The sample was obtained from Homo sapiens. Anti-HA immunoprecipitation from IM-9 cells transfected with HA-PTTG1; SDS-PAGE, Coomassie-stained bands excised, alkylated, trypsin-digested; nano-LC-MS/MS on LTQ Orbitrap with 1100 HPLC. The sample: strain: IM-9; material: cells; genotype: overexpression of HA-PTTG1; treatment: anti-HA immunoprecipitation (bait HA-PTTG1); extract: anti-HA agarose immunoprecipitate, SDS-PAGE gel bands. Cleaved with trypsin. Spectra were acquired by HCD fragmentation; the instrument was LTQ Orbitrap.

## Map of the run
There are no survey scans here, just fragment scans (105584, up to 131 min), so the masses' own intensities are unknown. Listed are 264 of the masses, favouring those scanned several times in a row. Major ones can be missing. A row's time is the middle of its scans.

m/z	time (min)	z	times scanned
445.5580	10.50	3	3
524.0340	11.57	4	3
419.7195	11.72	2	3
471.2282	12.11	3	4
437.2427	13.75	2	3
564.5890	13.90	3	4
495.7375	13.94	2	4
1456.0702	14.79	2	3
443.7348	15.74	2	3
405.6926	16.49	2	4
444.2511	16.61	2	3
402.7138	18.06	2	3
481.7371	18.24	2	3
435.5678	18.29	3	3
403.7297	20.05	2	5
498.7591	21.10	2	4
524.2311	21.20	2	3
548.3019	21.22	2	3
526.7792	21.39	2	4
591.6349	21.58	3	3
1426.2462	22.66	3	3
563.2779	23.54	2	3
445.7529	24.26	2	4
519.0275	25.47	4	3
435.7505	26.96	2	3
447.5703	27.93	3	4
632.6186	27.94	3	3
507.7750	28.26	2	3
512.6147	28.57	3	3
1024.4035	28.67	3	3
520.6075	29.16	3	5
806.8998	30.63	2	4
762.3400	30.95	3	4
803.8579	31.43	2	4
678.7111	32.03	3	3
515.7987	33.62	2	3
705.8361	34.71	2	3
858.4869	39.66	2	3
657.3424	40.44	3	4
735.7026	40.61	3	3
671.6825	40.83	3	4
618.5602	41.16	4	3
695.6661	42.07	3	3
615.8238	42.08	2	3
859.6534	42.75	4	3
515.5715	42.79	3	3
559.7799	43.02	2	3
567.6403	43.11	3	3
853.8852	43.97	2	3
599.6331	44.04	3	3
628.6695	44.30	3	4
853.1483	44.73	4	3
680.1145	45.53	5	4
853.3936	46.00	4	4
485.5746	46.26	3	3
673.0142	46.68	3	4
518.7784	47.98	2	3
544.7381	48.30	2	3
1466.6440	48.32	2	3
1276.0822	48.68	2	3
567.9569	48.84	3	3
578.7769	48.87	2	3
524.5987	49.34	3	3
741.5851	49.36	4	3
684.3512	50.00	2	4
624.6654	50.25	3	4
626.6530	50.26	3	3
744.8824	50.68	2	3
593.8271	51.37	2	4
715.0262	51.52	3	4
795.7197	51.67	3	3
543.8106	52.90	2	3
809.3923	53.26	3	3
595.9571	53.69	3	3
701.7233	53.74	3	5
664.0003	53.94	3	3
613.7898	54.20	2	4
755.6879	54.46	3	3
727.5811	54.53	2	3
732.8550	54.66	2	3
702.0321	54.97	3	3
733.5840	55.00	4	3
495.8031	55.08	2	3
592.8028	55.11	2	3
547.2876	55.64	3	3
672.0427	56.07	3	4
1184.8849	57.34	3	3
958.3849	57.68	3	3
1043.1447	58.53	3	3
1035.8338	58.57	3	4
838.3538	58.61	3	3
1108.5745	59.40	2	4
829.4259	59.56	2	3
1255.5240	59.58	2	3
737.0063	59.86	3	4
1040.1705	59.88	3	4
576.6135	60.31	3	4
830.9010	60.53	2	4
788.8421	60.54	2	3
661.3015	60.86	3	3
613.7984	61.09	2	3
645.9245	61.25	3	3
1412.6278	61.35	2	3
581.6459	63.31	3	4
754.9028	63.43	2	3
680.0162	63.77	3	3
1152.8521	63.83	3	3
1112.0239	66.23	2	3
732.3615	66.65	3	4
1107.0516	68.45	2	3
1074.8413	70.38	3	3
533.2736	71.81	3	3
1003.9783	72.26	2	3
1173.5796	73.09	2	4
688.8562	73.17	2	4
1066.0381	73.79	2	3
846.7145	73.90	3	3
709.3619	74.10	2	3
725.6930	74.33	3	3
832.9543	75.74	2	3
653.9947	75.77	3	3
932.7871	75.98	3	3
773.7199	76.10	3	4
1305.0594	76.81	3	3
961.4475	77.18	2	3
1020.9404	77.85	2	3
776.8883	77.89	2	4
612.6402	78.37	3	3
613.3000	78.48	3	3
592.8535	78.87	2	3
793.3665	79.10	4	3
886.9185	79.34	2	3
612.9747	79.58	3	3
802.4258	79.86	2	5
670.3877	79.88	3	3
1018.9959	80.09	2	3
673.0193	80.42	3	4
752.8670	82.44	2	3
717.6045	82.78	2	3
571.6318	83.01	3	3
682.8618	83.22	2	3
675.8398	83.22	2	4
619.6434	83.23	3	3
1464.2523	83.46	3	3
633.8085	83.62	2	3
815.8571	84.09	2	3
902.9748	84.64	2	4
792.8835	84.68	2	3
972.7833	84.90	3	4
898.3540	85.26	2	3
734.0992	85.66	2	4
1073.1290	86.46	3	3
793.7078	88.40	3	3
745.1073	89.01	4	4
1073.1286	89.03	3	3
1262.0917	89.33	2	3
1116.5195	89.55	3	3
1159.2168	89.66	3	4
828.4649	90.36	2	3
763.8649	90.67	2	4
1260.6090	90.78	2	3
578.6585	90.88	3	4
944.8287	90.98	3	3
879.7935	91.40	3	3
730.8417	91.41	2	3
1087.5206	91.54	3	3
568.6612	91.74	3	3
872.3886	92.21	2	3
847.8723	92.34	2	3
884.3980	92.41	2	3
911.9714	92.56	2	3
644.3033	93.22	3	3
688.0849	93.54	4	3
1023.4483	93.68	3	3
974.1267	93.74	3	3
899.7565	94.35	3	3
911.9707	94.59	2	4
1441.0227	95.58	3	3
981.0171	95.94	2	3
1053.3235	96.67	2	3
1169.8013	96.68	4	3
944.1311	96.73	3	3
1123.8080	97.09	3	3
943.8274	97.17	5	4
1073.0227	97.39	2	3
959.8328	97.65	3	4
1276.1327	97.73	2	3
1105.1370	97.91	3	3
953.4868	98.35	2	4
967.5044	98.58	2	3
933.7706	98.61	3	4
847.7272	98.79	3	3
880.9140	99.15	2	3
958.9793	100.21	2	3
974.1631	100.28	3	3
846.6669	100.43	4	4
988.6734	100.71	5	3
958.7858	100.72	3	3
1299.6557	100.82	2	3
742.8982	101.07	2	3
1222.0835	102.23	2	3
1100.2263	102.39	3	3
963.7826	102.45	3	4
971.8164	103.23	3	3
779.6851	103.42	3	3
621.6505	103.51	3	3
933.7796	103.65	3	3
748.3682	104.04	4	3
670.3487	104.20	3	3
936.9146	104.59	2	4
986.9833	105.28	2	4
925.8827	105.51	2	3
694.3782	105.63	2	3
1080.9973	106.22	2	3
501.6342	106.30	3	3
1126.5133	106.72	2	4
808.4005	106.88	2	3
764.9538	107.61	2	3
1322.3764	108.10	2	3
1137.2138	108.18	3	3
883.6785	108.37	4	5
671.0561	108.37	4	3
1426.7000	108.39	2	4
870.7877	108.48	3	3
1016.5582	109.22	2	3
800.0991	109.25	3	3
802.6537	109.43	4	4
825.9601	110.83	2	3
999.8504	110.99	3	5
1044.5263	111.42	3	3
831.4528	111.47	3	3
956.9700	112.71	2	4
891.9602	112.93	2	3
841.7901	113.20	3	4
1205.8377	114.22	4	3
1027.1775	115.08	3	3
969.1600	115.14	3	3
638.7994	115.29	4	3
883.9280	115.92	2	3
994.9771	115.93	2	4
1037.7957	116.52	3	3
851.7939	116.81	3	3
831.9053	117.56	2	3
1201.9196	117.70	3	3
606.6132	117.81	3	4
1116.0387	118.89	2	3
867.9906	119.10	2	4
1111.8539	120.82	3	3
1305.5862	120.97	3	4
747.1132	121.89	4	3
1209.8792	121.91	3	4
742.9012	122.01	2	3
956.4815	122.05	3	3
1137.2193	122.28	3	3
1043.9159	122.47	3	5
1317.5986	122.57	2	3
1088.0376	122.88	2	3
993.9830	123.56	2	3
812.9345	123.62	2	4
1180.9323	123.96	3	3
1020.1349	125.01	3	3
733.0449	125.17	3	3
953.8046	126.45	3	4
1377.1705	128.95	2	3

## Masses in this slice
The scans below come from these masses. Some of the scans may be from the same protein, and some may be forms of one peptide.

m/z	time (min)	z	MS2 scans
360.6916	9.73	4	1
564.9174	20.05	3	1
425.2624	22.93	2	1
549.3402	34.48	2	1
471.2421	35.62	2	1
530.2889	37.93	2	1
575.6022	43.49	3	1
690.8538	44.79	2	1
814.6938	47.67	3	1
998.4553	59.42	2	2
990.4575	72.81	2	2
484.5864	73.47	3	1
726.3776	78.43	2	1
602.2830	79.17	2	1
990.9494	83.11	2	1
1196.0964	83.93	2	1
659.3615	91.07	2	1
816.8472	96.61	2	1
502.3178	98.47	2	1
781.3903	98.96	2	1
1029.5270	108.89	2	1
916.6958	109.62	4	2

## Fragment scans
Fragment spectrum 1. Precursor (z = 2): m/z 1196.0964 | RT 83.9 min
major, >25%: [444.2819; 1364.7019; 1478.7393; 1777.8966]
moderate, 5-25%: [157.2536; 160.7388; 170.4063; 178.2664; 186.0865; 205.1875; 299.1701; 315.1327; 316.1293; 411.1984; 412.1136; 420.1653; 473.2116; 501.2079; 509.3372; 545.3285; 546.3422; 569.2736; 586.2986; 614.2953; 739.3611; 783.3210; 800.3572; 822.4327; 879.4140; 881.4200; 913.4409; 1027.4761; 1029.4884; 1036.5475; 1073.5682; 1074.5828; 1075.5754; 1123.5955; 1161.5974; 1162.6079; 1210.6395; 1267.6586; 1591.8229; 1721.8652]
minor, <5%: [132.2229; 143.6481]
ID: GQEWIGEINPGSSTINYTPSLK (0.99)
What each peak is: 186.0865 -> b2 | 315.1327 -> b3 | 316.1293 -> int EW | 444.2819 -> y4 | 473.2116 -> a4 | 501.2079 -> b4 | 545.3285 -> y5 | 586.2986 -> a5 | 614.2953 -> b5 | 783.3210 -> b7-NH3 | 800.3572 -> b7 | 822.4327 -> y7 | 913.4409 -> b8 | 1027.4761 -> b9 | 1123.5955 -> y10 | 1210.6395 -> y11 | 1267.6586 -> y12 | 1364.7019 -> y13 | 1478.7393 -> y14 | 1591.8229 -> y15 | 1777.8966 -> y17

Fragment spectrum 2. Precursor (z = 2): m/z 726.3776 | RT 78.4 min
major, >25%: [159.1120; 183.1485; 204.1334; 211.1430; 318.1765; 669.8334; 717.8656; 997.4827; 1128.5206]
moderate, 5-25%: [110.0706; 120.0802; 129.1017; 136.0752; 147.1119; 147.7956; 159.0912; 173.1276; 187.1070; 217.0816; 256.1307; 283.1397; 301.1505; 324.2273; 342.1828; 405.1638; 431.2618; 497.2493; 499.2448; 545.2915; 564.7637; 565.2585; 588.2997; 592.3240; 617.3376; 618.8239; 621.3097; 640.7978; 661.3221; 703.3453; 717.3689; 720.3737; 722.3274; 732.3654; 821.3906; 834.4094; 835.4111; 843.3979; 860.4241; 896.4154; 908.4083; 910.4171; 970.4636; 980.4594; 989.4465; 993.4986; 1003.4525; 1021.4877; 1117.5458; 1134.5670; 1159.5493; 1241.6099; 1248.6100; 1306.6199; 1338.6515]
ID: LPIMHQDWLNGK (0.99)
What each peak is: 110.0706 -> immonium H | 129.1017 -> y1-H2O | 147.1119 -> y1 | 159.0912 -> immonium W | 183.1485 -> a2 | 187.1070 -> y2-NH3 | 204.1334 -> y2 | 211.1430 -> b2 | 301.1505 -> y3-NH3 | 318.1765 -> y3 | 324.2273 -> b3 | 342.1828 -> int PIM | 431.2618 -> y4 | 499.2448 -> y8(2+) | 564.7637 -> y9(2+) | 592.3240 -> b5 | 617.3376 -> y5 | 621.3097 -> y10(2+) | 661.3221 -> y11-NH3(2+) | 669.8334 -> y11(2+) | 717.3689 -> parent-H2O(2+) | 717.8656 -> parent-NH3(2+) | 720.3737 -> b6 | 722.3274 -> int PIMHQD | 732.3654 -> y6 | 835.4111 -> b7 | 843.3979 -> y7-NH3 | 860.4241 -> y7 | 980.4594 -> y8-NH3 | 993.4986 -> a8 | 997.4827 -> y8 | 1021.4877 -> b8 | 1117.5458 -> b9-NH3 | 1128.5206 -> y9 | 1134.5670 -> b9 | 1241.6099 -> y10 | 1248.6100 -> b10 | 1338.6515 -> y11

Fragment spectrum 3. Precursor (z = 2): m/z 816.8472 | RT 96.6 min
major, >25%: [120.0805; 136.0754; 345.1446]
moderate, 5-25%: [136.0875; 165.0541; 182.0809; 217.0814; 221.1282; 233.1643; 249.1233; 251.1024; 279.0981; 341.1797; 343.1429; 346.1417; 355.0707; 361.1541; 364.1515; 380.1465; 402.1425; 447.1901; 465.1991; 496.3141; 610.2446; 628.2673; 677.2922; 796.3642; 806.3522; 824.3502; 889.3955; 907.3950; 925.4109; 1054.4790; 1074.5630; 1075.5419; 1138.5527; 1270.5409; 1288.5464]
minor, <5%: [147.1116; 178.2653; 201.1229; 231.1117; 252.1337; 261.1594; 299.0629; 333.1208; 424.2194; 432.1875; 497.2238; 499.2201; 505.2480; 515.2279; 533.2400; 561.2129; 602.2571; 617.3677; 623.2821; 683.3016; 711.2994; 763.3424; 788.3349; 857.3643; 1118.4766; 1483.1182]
ID: LSC[+57.0215]ATSGFTFTDYY (0.99)
What each peak is: 120.0805 -> immonium F | 136.0754 -> immonium Y | 182.0809 -> y1 | 201.1229 -> b2 | 217.0814 -> int TD | 221.1282 -> int FT-CO | 231.1117 -> int FT-H2O | 249.1233 -> int FT | 251.1024 -> int DY-CO | 279.0981 -> int DY | 333.1208 -> int C[+57.0215]AT | 343.1429 -> b3-H2O | 345.1446 -> y2 | 346.1417 -> int FTD-H2O | 361.1541 -> b3 | 364.1515 -> int FTD | 380.1465 -> int TDY | 432.1875 -> b4 | 465.1991 -> int TFTD | 515.2279 -> b5-H2O | 533.2400 -> b5 | 561.2129 -> y4 | 602.2571 -> b6-H2O | 677.2922 -> b7 | 796.3642 -> a8 | 806.3522 -> b8-H2O | 824.3502 -> b8 | 907.3950 -> b9-H2O | 925.4109 -> b9 | 1054.4790 -> b10-H2O | 1270.5409 -> b12-H2O | 1288.5464 -> b12

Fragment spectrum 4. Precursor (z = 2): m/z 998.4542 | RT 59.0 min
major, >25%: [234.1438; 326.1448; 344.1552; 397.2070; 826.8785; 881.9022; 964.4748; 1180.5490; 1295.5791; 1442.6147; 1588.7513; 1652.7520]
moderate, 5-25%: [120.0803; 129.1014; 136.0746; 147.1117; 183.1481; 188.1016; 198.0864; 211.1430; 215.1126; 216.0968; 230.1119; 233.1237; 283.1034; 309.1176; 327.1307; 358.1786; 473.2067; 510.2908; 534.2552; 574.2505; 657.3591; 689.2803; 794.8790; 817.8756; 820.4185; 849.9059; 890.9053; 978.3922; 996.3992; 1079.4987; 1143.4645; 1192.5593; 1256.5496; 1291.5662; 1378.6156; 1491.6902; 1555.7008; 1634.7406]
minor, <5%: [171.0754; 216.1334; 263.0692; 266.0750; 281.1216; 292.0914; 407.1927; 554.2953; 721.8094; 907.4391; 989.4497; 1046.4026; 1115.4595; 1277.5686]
ID: NTQPIM[+31.9898]NTNGSYFVYSK (0.35)
What each peak is: 120.0803 -> immonium F | 129.1014 -> y1-H2O | 136.0746 -> immonium Y | 147.1117 -> y1 | 183.1481 -> int PI-CO | 188.1016 -> a2 | 198.0864 -> b2-H2O | 211.1430 -> int PI | 216.0968 -> b2 | 216.1334 -> y2-H2O | 230.1119 -> int TQ | 234.1438 -> y2 | 326.1448 -> b3-H2O | 327.1307 -> b3-NH3 | 344.1552 -> b3 | 397.2070 -> y3 | 554.2953 -> b5 | 721.8094 -> y12(2+) | 817.8756 -> y14-H2O(2+) | 826.8785 -> y14(2+) | 881.9022 -> y15-H2O(2+) | 890.9053 -> y15(2+) | 989.4497 -> parent-H2O(2+) | 1442.6147 -> y12 | 1555.7008 -> y13 | 1634.7406 -> y14-H2O | 1652.7520 -> y14

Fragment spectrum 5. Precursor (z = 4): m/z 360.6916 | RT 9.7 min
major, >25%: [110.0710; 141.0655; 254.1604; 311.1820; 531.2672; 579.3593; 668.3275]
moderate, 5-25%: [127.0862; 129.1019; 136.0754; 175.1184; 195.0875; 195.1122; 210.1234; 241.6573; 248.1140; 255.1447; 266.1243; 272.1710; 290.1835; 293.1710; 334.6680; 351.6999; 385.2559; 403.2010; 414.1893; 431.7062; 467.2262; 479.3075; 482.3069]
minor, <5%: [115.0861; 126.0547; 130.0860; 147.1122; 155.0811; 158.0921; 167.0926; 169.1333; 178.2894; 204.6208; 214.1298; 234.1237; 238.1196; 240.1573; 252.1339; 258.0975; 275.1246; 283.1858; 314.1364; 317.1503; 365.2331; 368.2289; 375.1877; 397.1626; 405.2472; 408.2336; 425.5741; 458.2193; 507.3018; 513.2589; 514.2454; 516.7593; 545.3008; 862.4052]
ID: RPGPVAGHHQMPR (0.99)
Source protein: Protein transport protein Sec31A (SEC31A, O94979)
What each peak is: 110.0710 -> immonium H | 127.0862 -> int PG-CO | 155.0811 -> int PG | 158.0921 -> y1-NH3 | 167.0926 -> int GH-CO | 175.1184 -> y1 | 195.0875 -> int GH | 204.6208 -> b4(2+) | 252.1339 -> int PGP | 254.1604 -> b2 | 255.1447 -> y2-NH3 | 266.1243 -> int HQ | 272.1710 -> y2 | 275.1246 -> int HH | 283.1858 -> a3 | 293.1710 -> b3-H2O | 311.1820 -> b3 | 334.6680 -> y5(2+) | 397.1626 -> int HQM | 403.2010 -> y6(2+) | 408.2336 -> b4 | 431.7062 -> y7(2+) | 467.2262 -> y8(2+) | 479.3075 -> a5 | 507.3018 -> b5 | 513.2589 -> y4-H2O | 514.2454 -> y4-NH3 | 516.7593 -> y9(2+) | 531.2672 -> y4 | 668.3275 -> y5 | 862.4052 -> y7

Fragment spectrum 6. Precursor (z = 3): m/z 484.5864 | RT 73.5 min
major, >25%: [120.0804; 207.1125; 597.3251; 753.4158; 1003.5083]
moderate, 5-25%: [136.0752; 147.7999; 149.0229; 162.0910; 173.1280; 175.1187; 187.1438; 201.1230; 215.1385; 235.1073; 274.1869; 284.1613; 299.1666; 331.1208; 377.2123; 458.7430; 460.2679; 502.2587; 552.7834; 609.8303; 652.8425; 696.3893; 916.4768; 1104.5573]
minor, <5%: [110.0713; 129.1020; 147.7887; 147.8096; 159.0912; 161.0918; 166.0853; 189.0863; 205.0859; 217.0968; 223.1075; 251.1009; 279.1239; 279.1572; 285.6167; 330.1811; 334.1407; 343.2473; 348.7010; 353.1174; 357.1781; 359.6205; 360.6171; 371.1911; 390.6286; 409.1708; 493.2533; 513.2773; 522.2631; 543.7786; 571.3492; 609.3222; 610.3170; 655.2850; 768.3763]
ID: FSLTSYGVHWVR (0.99)
What each peak is: 110.0713 -> immonium H | 120.0804 -> immonium F | 136.0752 -> immonium Y | 159.0912 -> immonium W | 161.0918 -> int TS-CO | 173.1280 -> int SL-CO | 175.1187 -> y1 | 187.1438 -> int LT-CO | 189.0863 -> int TS | 201.1230 -> int SL | 207.1125 -> a2 | 215.1385 -> int LT | 217.0968 -> b2-H2O | 223.1075 -> int SY-CO | 235.1073 -> b2 | 251.1009 -> int SY | 274.1869 -> y2 | 299.1666 -> y4(2+) | 330.1811 -> b3-H2O | 348.7010 -> y5(2+) | 377.2123 -> y6(2+) | 409.1708 -> int TSYG | 458.7430 -> y7(2+) | 460.2679 -> y3 | 493.2533 -> y8-H2O(2+) | 502.2587 -> y8(2+) | 543.7786 -> y9-H2O(2+) | 552.7834 -> y9(2+) | 597.3251 -> y4 | 609.3222 -> y10(2+) | 652.8425 -> y11(2+) | 696.3893 -> y5 | 753.4158 -> y6 | 916.4768 -> y7 | 1003.5083 -> y8 | 1104.5573 -> y9

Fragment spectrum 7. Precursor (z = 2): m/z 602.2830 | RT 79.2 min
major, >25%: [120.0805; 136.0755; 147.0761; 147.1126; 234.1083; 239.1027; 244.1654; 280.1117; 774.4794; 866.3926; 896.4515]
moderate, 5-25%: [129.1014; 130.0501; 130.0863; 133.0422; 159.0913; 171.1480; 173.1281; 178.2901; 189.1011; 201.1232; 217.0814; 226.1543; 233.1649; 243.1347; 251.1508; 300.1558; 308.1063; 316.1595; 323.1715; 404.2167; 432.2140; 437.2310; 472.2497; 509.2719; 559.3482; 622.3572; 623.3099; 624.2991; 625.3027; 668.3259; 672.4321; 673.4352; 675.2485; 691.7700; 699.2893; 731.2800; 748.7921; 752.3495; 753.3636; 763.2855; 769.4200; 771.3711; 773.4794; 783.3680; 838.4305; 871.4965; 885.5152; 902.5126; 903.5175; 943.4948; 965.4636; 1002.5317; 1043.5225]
ID: IHWWENVYG (0.80)
Source protein: Protein arginine N-methyltransferase 1 (PRMT1, Q99873) (or a close relative), if the peptide is right
What each peak is: 136.0755 -> immonium Y | 159.0913 -> immonium W | 239.1027 -> y2 | 251.1508 -> b2 | 437.2310 -> b3 | 623.3099 -> b4 | 752.3495 -> b5 | 866.3926 -> b6 | 965.4636 -> b7

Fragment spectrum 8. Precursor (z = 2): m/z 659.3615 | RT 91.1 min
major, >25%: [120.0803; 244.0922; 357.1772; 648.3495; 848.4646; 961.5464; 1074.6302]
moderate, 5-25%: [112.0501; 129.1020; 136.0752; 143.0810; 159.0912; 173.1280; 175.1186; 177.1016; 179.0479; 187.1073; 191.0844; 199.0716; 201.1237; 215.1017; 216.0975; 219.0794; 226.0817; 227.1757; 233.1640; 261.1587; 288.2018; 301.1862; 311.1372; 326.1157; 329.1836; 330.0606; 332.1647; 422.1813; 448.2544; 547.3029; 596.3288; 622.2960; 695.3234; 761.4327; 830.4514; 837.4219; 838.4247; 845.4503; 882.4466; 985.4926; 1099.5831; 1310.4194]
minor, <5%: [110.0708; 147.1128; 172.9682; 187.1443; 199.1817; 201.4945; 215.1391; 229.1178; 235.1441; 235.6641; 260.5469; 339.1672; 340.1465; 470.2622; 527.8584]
ID: NELLSLTC[+57.0215]LVR (0.99)
What each peak is: 173.1280 -> int LS-CO | 175.1186 -> y1 | 187.1443 -> int LT-CO | 199.1817 -> int LL-CO | 201.1237 -> int LS | 215.1391 -> int LT | 216.0975 -> a2 | 226.0817 -> b2-H2O | 227.1757 -> int LL | 244.0922 -> b2 | 329.1836 -> a3 | 339.1672 -> b3-H2O | 340.1465 -> b3-NH3 | 357.1772 -> b3 | 470.2622 -> b4 | 547.3029 -> y4 | 648.3495 -> y5 | 761.4327 -> y6 | 830.4514 -> y7-H2O | 848.4646 -> y7 | 961.5464 -> y8 | 1074.6302 -> y9

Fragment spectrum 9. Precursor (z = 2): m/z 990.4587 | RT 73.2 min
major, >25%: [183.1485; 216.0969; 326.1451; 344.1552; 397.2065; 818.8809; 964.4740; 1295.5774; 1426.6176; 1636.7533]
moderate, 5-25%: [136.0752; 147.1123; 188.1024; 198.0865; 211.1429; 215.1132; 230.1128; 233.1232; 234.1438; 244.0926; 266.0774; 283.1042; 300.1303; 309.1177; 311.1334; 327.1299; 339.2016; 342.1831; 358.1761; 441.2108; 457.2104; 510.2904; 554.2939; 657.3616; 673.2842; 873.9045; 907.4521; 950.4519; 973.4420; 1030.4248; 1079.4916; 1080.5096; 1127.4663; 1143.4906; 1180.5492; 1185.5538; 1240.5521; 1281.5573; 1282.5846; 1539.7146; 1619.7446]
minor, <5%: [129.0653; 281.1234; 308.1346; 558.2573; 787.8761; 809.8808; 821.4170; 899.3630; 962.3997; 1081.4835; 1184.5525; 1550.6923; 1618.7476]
ID: NTQPIM[+15.9949]NTNGSYFVYSK (0.99)
What each peak is: 136.0752 -> immonium Y | 147.1123 -> y1 | 183.1485 -> int PI-CO | 188.1024 -> a2 | 198.0865 -> b2-H2O | 211.1429 -> int PI | 216.0969 -> b2 | 230.1128 -> int TQ | 234.1438 -> y2 | 326.1451 -> b3-H2O | 327.1299 -> b3-NH3 | 339.2016 -> int QPI | 344.1552 -> b3 | 358.1761 -> int PIM[+15.9949] | 397.2065 -> y3 | 441.2108 -> b4 | 554.2939 -> b5 | 809.8808 -> y14-H2O(2+) | 818.8809 -> y14(2+) | 873.9045 -> y15-H2O(2+) | 950.4519 -> y8 | 1426.6176 -> y12 | 1539.7146 -> y13 | 1618.7476 -> y14-H2O | 1619.7446 -> y14-NH3 | 1636.7533 -> y14

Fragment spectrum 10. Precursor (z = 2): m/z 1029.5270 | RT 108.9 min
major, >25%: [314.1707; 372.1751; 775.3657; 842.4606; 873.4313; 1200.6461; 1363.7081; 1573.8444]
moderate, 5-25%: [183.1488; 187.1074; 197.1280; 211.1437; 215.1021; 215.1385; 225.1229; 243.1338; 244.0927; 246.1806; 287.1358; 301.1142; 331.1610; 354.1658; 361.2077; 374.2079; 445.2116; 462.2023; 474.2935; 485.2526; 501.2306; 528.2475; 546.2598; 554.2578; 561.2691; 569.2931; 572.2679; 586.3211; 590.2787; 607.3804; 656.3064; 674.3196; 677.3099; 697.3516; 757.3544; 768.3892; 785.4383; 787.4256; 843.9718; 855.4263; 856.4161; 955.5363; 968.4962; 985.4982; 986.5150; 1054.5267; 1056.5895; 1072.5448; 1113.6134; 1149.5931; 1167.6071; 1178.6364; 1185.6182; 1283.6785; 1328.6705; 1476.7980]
ID: DVVMTQTPLSLPVSLGDQAS (0.99)
What each peak is: 183.1488 -> int PL-CO | 187.1074 -> a2 | 197.1280 -> int PV | 211.1437 -> int PL | 215.1021 -> b2 | 244.0927 -> int DQ | 287.1358 -> y3-H2O | 301.1142 -> int GDQ | 314.1707 -> b3 | 331.1610 -> int TQT | 445.2116 -> b4 | 462.2023 -> int MTQT | 528.2475 -> b5-H2O | 546.2598 -> b5 | 569.2931 -> int PVSLGD | 572.2679 -> y6-H2O | 590.2787 -> y6 | 607.3804 -> int PLSLPV | 656.3064 -> b6-H2O | 674.3196 -> b6 | 677.3099 -> y7 | 757.3544 -> b7-H2O | 775.3657 -> b7 | 855.4263 -> y9-H2O | 873.4313 -> y9 | 968.4962 -> y10-H2O | 985.4982 -> b9 | 986.5150 -> y10 | 1054.5267 -> b10-H2O | 1167.6071 -> b11-H2O | 1185.6182 -> b11 | 1283.6785 -> y13

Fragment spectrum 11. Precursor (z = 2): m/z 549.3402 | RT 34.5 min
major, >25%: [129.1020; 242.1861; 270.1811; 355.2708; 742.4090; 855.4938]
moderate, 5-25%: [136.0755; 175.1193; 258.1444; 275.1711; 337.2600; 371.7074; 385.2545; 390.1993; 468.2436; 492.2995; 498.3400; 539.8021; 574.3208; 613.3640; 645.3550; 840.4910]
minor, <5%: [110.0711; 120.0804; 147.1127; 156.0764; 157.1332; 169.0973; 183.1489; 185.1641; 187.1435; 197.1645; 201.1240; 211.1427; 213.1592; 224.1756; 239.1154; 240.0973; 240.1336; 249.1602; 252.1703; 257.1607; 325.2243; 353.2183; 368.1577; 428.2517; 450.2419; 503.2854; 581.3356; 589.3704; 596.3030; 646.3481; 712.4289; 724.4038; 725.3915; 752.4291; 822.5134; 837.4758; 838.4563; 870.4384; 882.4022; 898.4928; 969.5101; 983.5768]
ID: KLLPWQRR selected as M+1 (0.90)
Source protein: SURP and G-patch domain-containing protein 2 (SUGP2, Q8IX01)
What each peak is: 175.1193 -> y1 | 183.1489 -> int LP-CO | 211.1427 -> int LP | 224.1756 -> b2-H2O | 242.1861 -> b2 | 337.2600 -> b3-H2O | 355.2708 -> b3 | 371.7074 -> y5(2+) | 428.2517 -> y6(2+) | 645.3550 -> y4 | 725.3915 -> y5-NH3 | 742.4090 -> y5 | 838.4563 -> y6-NH3 | 855.4938 -> y6

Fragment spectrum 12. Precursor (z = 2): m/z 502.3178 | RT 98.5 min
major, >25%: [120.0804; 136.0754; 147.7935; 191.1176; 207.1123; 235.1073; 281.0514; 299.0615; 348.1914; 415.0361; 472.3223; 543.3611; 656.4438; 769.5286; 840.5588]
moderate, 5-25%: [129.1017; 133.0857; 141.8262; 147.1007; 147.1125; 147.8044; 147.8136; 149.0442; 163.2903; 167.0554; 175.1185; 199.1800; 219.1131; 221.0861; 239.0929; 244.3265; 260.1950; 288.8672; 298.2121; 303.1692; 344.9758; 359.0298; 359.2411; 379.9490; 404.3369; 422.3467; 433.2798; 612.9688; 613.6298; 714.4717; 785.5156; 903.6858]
ID: YALLALLAR (0.99)
Source protein: Complement C3 (C3, Q2UVX4, Bos taurus), a common contaminant
What each peak is: 136.0754 -> immonium Y | 175.1185 -> y1 | 207.1123 -> a2 | 235.1073 -> b2 | 298.2121 -> int ALL | 348.1914 -> b3 | 359.2411 -> y3 | 472.3223 -> y4 | 543.3611 -> y5 | 656.4438 -> y6 | 769.5286 -> y7 | 840.5588 -> y8

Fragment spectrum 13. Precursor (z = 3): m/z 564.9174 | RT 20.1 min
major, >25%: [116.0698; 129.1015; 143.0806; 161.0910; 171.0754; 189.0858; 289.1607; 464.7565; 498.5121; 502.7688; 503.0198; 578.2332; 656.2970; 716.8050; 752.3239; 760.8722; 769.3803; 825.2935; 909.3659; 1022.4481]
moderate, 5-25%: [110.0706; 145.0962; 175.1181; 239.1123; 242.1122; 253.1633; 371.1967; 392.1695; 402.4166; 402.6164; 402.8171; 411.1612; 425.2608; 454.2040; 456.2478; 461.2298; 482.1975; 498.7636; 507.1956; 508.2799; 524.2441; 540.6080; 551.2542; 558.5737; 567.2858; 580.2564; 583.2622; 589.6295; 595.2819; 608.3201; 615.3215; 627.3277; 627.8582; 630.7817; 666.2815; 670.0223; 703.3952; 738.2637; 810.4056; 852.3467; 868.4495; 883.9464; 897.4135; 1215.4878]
ID: SGRPEELVSC[+57.0215]ADC[+57.0215]GR (0.99)
Source protein: Zinc finger protein DPF3 (DPF3, Q92784)
What each peak is: 175.1181 -> y1 | 392.1695 -> y3 | 507.1956 -> y4 | 578.2332 -> y5 | 656.2970 -> b6 | 738.2637 -> y6 | 769.3803 -> b7 | 825.2935 -> y7 | 868.4495 -> b8

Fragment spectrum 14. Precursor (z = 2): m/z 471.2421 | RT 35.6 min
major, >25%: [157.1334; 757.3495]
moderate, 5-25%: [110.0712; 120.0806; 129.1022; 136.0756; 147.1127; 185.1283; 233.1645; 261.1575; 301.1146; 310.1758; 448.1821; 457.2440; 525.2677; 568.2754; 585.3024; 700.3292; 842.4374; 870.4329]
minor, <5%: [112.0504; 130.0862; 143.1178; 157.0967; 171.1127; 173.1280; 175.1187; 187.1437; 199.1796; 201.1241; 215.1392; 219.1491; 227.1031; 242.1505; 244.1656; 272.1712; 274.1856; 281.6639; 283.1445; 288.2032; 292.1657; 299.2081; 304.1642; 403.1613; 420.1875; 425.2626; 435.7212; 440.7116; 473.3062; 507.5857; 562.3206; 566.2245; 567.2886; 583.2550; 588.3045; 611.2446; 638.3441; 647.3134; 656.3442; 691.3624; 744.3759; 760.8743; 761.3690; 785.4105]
ID: ALGDQFYK (0.99)
Source protein: Zinc finger protein DPF3 (DPF3, Q92784)
What each peak is: 120.0806 -> immonium F | 129.1022 -> y1-H2O | 130.0862 -> y1-NH3 | 136.0756 -> immonium Y | 143.1178 -> int LG-CO | 147.1127 -> y1 | 157.1334 -> a2 | 171.1127 -> int LG | 185.1283 -> b2 | 242.1505 -> b3 | 292.1657 -> y2-H2O | 301.1146 -> int GDQ | 310.1758 -> y2 | 435.7212 -> y7(2+) | 448.1821 -> int GDQF | 457.2440 -> y3 | 567.2886 -> y4-H2O | 568.2754 -> y4-NH3 | 585.3024 -> y4 | 700.3292 -> y5 | 757.3495 -> y6 | 870.4329 -> y7

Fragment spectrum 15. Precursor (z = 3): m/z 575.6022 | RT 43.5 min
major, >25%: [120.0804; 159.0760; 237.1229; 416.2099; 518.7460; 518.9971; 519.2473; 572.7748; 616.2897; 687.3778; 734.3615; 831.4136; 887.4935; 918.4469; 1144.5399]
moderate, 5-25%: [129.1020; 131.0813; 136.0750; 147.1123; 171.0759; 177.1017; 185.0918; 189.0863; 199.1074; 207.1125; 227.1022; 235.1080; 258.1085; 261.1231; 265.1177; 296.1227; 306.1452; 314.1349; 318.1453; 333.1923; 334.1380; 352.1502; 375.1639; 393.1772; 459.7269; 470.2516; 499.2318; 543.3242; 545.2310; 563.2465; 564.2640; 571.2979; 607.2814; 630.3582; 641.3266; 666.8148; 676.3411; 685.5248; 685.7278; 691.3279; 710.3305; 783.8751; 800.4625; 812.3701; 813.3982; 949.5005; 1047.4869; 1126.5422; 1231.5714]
ID: TGFSTSPESPYTHWK (0.99)
Source protein: Protein arginine N-methyltransferase 1 (PRMT1, Q99873)
What each peak is: 120.0804 -> immonium F | 129.1020 -> y1-H2O | 131.0813 -> a2 | 136.0750 -> immonium Y | 147.1123 -> y1 | 159.0760 -> b2 | 171.0759 -> int ST-H2O | 185.0918 -> int SP | 189.0863 -> int ST | 199.1074 -> int PE-CO | 207.1125 -> int FS-CO | 227.1022 -> int PE | 235.1080 -> int FS | 237.1229 -> int YT-CO | 261.1231 -> int PY | 265.1177 -> int YT | 296.1227 -> int SPE-H2O | 306.1452 -> b3 | 314.1349 -> int SPE | 333.1923 -> y2 | 375.1639 -> b4-H2O | 393.1772 -> b4 | 416.2099 -> y6(2+) | 459.7269 -> y7(2+) | 470.2516 -> y3 | 499.2318 -> int PYTH | 563.2465 -> b6-H2O | 564.2640 -> y9-NH3(2+) | 571.2979 -> y4 | 572.7748 -> y9(2+) | 607.2814 -> y10-H2O(2+) | 616.2897 -> y10(2+) | 666.8148 -> y11(2+) | 710.3305 -> y12(2+) | 734.3615 -> y5 | 812.3701 -> y14(2+) | 813.3982 -> y6-H2O | 831.4136 -> y6 | 918.4469 -> y7 | 1047.4869 -> y8 | 1144.5399 -> y9 | 1231.5714 -> y10

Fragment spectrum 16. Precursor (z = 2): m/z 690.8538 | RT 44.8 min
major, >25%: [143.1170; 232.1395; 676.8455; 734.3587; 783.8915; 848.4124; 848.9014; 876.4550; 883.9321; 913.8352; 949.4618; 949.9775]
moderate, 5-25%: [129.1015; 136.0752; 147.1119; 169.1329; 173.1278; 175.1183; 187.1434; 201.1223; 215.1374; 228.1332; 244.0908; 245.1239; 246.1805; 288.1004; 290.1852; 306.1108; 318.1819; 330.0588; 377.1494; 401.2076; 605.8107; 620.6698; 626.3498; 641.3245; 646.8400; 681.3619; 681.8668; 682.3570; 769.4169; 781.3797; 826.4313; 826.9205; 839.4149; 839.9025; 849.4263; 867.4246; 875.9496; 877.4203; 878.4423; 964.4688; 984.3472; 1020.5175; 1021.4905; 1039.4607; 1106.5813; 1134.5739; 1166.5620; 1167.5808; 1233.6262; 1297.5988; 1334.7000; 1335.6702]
ID: LTADAKFESGDVK (0.90)
Source protein: COMM domain-containing protein 4 (COMMD4, Q9H0A8)
What each peak is: 129.1015 -> y1-H2O | 147.1119 -> y1 | 187.1434 -> a2 | 215.1374 -> b2 | 246.1805 -> y2 | 401.2076 -> b4 | 781.3797 -> y7 | 876.4550 -> b8 | 1020.5175 -> b10 | 1166.5620 -> y11

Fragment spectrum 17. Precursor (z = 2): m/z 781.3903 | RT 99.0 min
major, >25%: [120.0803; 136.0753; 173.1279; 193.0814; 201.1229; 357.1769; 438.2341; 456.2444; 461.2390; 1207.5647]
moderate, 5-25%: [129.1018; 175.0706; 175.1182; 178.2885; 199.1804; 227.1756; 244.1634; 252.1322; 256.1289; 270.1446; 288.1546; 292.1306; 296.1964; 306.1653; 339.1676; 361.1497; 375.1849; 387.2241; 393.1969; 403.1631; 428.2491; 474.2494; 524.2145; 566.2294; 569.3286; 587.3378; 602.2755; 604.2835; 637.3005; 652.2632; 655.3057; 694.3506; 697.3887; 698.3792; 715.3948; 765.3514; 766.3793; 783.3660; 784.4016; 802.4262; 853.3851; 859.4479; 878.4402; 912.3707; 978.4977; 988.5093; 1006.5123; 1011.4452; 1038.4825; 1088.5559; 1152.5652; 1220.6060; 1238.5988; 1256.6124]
ID: TVSSVLQSGFYSLSS (0.99)
What each peak is: 120.0803 -> immonium F | 136.0753 -> immonium Y | 173.1279 -> a2 | 175.0706 -> y2-H2O | 193.0814 -> y2 | 201.1229 -> b2 | 270.1446 -> b3-H2O | 288.1546 -> b3 | 292.1306 -> int SGF | 306.1653 -> y3 | 357.1769 -> b4-H2O | 375.1849 -> b4 | 387.2241 -> int SSVL | 393.1969 -> y4 | 428.2491 -> int SVLQ | 456.2444 -> b5-H2O | 474.2494 -> b5 | 569.3286 -> b6-H2O | 587.3378 -> b6 | 697.3887 -> b7-H2O | 715.3948 -> b7 | 802.4262 -> b8 | 859.4479 -> b9 | 988.5093 -> b10-H2O | 1006.5123 -> b10 | 1238.5988 -> b12-H2O | 1256.6124 -> b12

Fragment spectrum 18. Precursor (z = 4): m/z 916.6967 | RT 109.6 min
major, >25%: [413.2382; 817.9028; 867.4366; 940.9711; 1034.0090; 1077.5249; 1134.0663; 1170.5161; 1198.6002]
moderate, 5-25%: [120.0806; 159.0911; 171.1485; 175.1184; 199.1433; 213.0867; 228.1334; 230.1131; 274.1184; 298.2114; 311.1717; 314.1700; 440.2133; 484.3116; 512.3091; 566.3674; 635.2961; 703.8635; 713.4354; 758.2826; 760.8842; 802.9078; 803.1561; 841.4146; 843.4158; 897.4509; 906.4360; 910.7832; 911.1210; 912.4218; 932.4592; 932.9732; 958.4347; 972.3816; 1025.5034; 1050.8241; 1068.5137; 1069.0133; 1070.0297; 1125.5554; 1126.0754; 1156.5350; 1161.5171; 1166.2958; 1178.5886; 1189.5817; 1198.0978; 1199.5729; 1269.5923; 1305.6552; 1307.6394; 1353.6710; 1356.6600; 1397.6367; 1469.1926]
ID: VVVDVSEDDPDVQISWFVNNVEVHTAQTQTHR (0.99)
What each peak is: 120.0806 -> immonium F | 159.0911 -> immonium W | 171.1485 -> a2 | 175.1184 -> y1 | 199.1433 -> b2 | 213.0867 -> int DP | 228.1334 -> int VQ | 230.1131 -> int QT | 274.1184 -> int SW | 298.2114 -> b3 | 314.1700 -> int VVD | 413.2382 -> b4 | 440.2133 -> int PDVQ | 484.3116 -> a5 | 512.3091 -> b5 | 703.8635 -> y12(2+) | 760.8842 -> y13(2+) | 817.9028 -> y14(2+) | 843.4158 -> b8 | 867.4366 -> y15(2+) | 932.4592 -> y16-NH3(2+) | 940.9711 -> y16(2+) | 958.4347 -> b9 | 1025.5034 -> y17-NH3(2+) | 1034.0090 -> y17(2+) | 1068.5137 -> y18-H2O(2+) | 1069.0133 -> y18-NH3(2+) | 1077.5249 -> y18(2+) | 1125.5554 -> y19-NH3(2+) | 1134.0663 -> y19(2+) | 1170.5161 -> b11 | 1178.5886 -> y10 | 1189.5817 -> y20-NH3(2+) | 1198.0978 -> y20(2+) | 1198.6002 -> y20(2+) isotope | 1269.5923 -> b12 | 1307.6394 -> y11 | 1353.6710 -> y23(2+) | 1397.6367 -> b13

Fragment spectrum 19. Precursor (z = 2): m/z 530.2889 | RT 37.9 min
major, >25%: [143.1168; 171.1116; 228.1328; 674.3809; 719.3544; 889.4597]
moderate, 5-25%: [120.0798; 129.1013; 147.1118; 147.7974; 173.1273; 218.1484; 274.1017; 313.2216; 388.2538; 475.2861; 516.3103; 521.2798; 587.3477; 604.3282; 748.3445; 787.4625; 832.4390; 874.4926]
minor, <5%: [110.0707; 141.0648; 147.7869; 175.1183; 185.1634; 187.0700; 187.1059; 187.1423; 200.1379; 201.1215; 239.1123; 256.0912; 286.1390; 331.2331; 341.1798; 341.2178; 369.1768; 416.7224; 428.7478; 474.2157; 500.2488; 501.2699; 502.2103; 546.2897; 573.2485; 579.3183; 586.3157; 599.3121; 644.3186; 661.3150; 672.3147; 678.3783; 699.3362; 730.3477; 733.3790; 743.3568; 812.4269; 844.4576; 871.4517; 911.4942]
ID: GLGLDESGLAK (0.99)
Source protein: RuvB-like 1 (RUVBL1, Q9Y265)
What each peak is: 129.1013 -> y1-H2O | 143.1168 -> a2 | 147.1118 -> y1 | 171.1116 -> b2 | 200.1379 -> a3 | 201.1215 -> y2-NH3 | 218.1484 -> y2 | 228.1328 -> b3 | 256.0912 -> int ESG-H2O | 274.1017 -> int ESG | 286.1390 -> int GLD | 313.2216 -> y3-H2O | 331.2331 -> y3 | 341.2178 -> b4 | 388.2538 -> y4 | 416.7224 -> y8(2+) | 475.2861 -> y5 | 521.2798 -> parent-H2O(2+) | 586.3157 -> y6-H2O | 604.3282 -> y6 | 644.3186 -> a7 | 672.3147 -> b7 | 719.3544 -> y7 | 832.4390 -> y8 | 871.4517 -> y9-H2O | 889.4597 -> y9

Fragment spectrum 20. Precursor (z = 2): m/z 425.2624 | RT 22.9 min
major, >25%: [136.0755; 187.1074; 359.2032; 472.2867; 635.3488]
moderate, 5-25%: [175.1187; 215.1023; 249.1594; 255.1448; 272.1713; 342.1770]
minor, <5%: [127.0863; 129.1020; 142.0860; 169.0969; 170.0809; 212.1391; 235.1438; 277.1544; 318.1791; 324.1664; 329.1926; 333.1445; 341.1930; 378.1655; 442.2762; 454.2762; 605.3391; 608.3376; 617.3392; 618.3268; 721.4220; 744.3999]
ID: KLFNLSK (0.40)
Source protein: Small ribosomal subunit protein eS6 (RPS6, P62753), if the peptide is right
What each peak is: 129.1020 -> y1-H2O | 608.3376 -> y5 | 721.4220 -> y6

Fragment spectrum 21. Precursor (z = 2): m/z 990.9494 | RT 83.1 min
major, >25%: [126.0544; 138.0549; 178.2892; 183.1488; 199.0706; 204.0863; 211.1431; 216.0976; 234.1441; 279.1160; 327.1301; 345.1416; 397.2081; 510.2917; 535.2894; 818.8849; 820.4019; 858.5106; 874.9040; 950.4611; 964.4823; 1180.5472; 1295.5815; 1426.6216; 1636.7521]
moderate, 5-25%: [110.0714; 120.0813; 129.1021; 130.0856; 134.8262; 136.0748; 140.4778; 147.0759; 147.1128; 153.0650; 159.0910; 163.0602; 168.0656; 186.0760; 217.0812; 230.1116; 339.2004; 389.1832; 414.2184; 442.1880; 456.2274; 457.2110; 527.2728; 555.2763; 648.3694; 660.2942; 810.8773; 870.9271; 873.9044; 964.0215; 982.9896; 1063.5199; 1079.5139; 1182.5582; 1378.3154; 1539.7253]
Against scan 9, the neutral mass is about 0.98 Da heavier. Shared peaks include scan 9's y1, y2, y3, y8, y12, y13, y14 and y14(2+). Shifted by that mass: that scan's b2 to 217.0812, b3 to 345.1416, b4 to 442.1880, b5 to 555.2763.
ID: N[+0.9840]TQPIM[+15.9949]NTNGSYFVYSK (0.95)
What each peak is: 120.0813 -> immonium F | 129.1021 -> y1-H2O | 130.0856 -> y1-NH3 | 136.0748 -> immonium Y | 147.1128 -> y1 | 199.0706 -> b2-H2O | 217.0812 -> b2 | 234.1441 -> y2 | 327.1301 -> b3-H2O | 339.2004 -> int QPI | 345.1416 -> b3 | 397.2081 -> y3 | 442.1880 -> b4 | 555.2763 -> b5 | 818.8849 -> y14(2+) | 873.9044 -> y15-H2O(2+) | 950.4611 -> y8 | 1426.6216 -> y12 | 1539.7253 -> y13 | 1636.7521 -> y14

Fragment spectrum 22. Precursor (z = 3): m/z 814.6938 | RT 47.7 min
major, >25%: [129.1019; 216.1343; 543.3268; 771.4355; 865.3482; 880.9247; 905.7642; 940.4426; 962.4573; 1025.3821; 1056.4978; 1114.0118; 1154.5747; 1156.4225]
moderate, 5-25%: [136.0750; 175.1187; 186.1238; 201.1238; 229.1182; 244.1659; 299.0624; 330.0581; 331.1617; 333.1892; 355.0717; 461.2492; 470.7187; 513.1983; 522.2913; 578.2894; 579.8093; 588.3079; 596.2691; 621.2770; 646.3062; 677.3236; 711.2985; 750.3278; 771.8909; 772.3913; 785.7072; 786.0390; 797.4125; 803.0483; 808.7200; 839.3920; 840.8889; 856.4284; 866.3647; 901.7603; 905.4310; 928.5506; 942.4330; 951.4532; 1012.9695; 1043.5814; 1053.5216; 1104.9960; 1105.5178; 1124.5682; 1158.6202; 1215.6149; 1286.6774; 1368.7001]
ID: VEVKPYVLDDQMC[+57.0215]DEC[+57.0215]QGTR (0.99)
Source protein: Isoform 2 of Cytoplasmic polyadenylation element-binding protein 3 (CPEB3, Q8NE35-2) (or a close relative)
What each peak is: 136.0750 -> immonium Y | 175.1187 -> y1 | 201.1238 -> a2 | 229.1182 -> b2 | 333.1892 -> y3 | 461.2492 -> y4 | 513.1983 -> y8(2+) | 522.2913 -> b9(2+) | 579.8093 -> b10(2+) | 588.3079 -> int PYVLD | 621.2770 -> y5 | 750.3278 -> y6 | 865.3482 -> y7 | 928.5506 -> b8 | 1025.3821 -> y8 | 1043.5814 -> b9 | 1156.4225 -> y9 | 1158.6202 -> b10 | 1286.6774 -> b11

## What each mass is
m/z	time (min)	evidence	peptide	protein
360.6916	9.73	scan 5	RPGPVAGHHQMPR	SEC31A
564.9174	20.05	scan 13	SGRPEELVSC[+57.0215]ADC[+57.0215]GR	DPF3
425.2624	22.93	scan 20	KLFNLSK (only a guess)	RPS6, if the peptide is right
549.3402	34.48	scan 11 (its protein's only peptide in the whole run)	KLLPWQRR selected as M+1	SUGP2 (rests on one peptide)
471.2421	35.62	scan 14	ALGDQFYK	DPF3
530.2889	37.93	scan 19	GLGLDESGLAK	RUVBL1
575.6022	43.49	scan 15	TGFSTSPESPYTHWK	PRMT1
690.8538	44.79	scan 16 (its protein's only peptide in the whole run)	LTADAKFESGDVK	COMMD4 (rests on one peptide)
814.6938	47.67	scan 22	VEVKPYVLDDQMC[+57.0215]DEC[+57.0215]QGTR	CPEB3 (or a close relative)
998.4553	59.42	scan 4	NTQPIM[+31.9898]NTNGSYFVYSK (only a guess)	-
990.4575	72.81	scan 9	NTQPIM[+15.9949]NTNGSYFVYSK	-
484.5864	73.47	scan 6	FSLTSYGVHWVR	-
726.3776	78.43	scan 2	LPIMHQDWLNGK	-
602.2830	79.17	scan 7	IHWWENVYG (uncertain)	PRMT1 (or a close relative), if the peptide is right
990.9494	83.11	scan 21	N[+0.9840]TQPIM[+15.9949]NTNGSYFVYSK	-
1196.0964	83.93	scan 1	GQEWIGEINPGSSTINYTPSLK	-
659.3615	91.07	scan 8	NELLSLTC[+57.0215]LVR	-
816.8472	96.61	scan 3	LSC[+57.0215]ATSGFTFTDYY	-
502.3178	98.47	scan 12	YALLALLAR	C3 of Bos taurus, a contaminant
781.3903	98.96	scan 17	TVSSVLQSGFYSLSS	-
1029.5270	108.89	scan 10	DVVMTQTPLSLPVSLGDQAS	-
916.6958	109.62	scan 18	VVVDVSEDDPDVQISWFVNNVEVHTAQTQTHR	-

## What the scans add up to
- Scans 13 and 14: 2 peptides of Zinc finger protein DPF3 (DPF3, Q92784). These scans cover residues 11-18 and 275-289 of its 378 residues.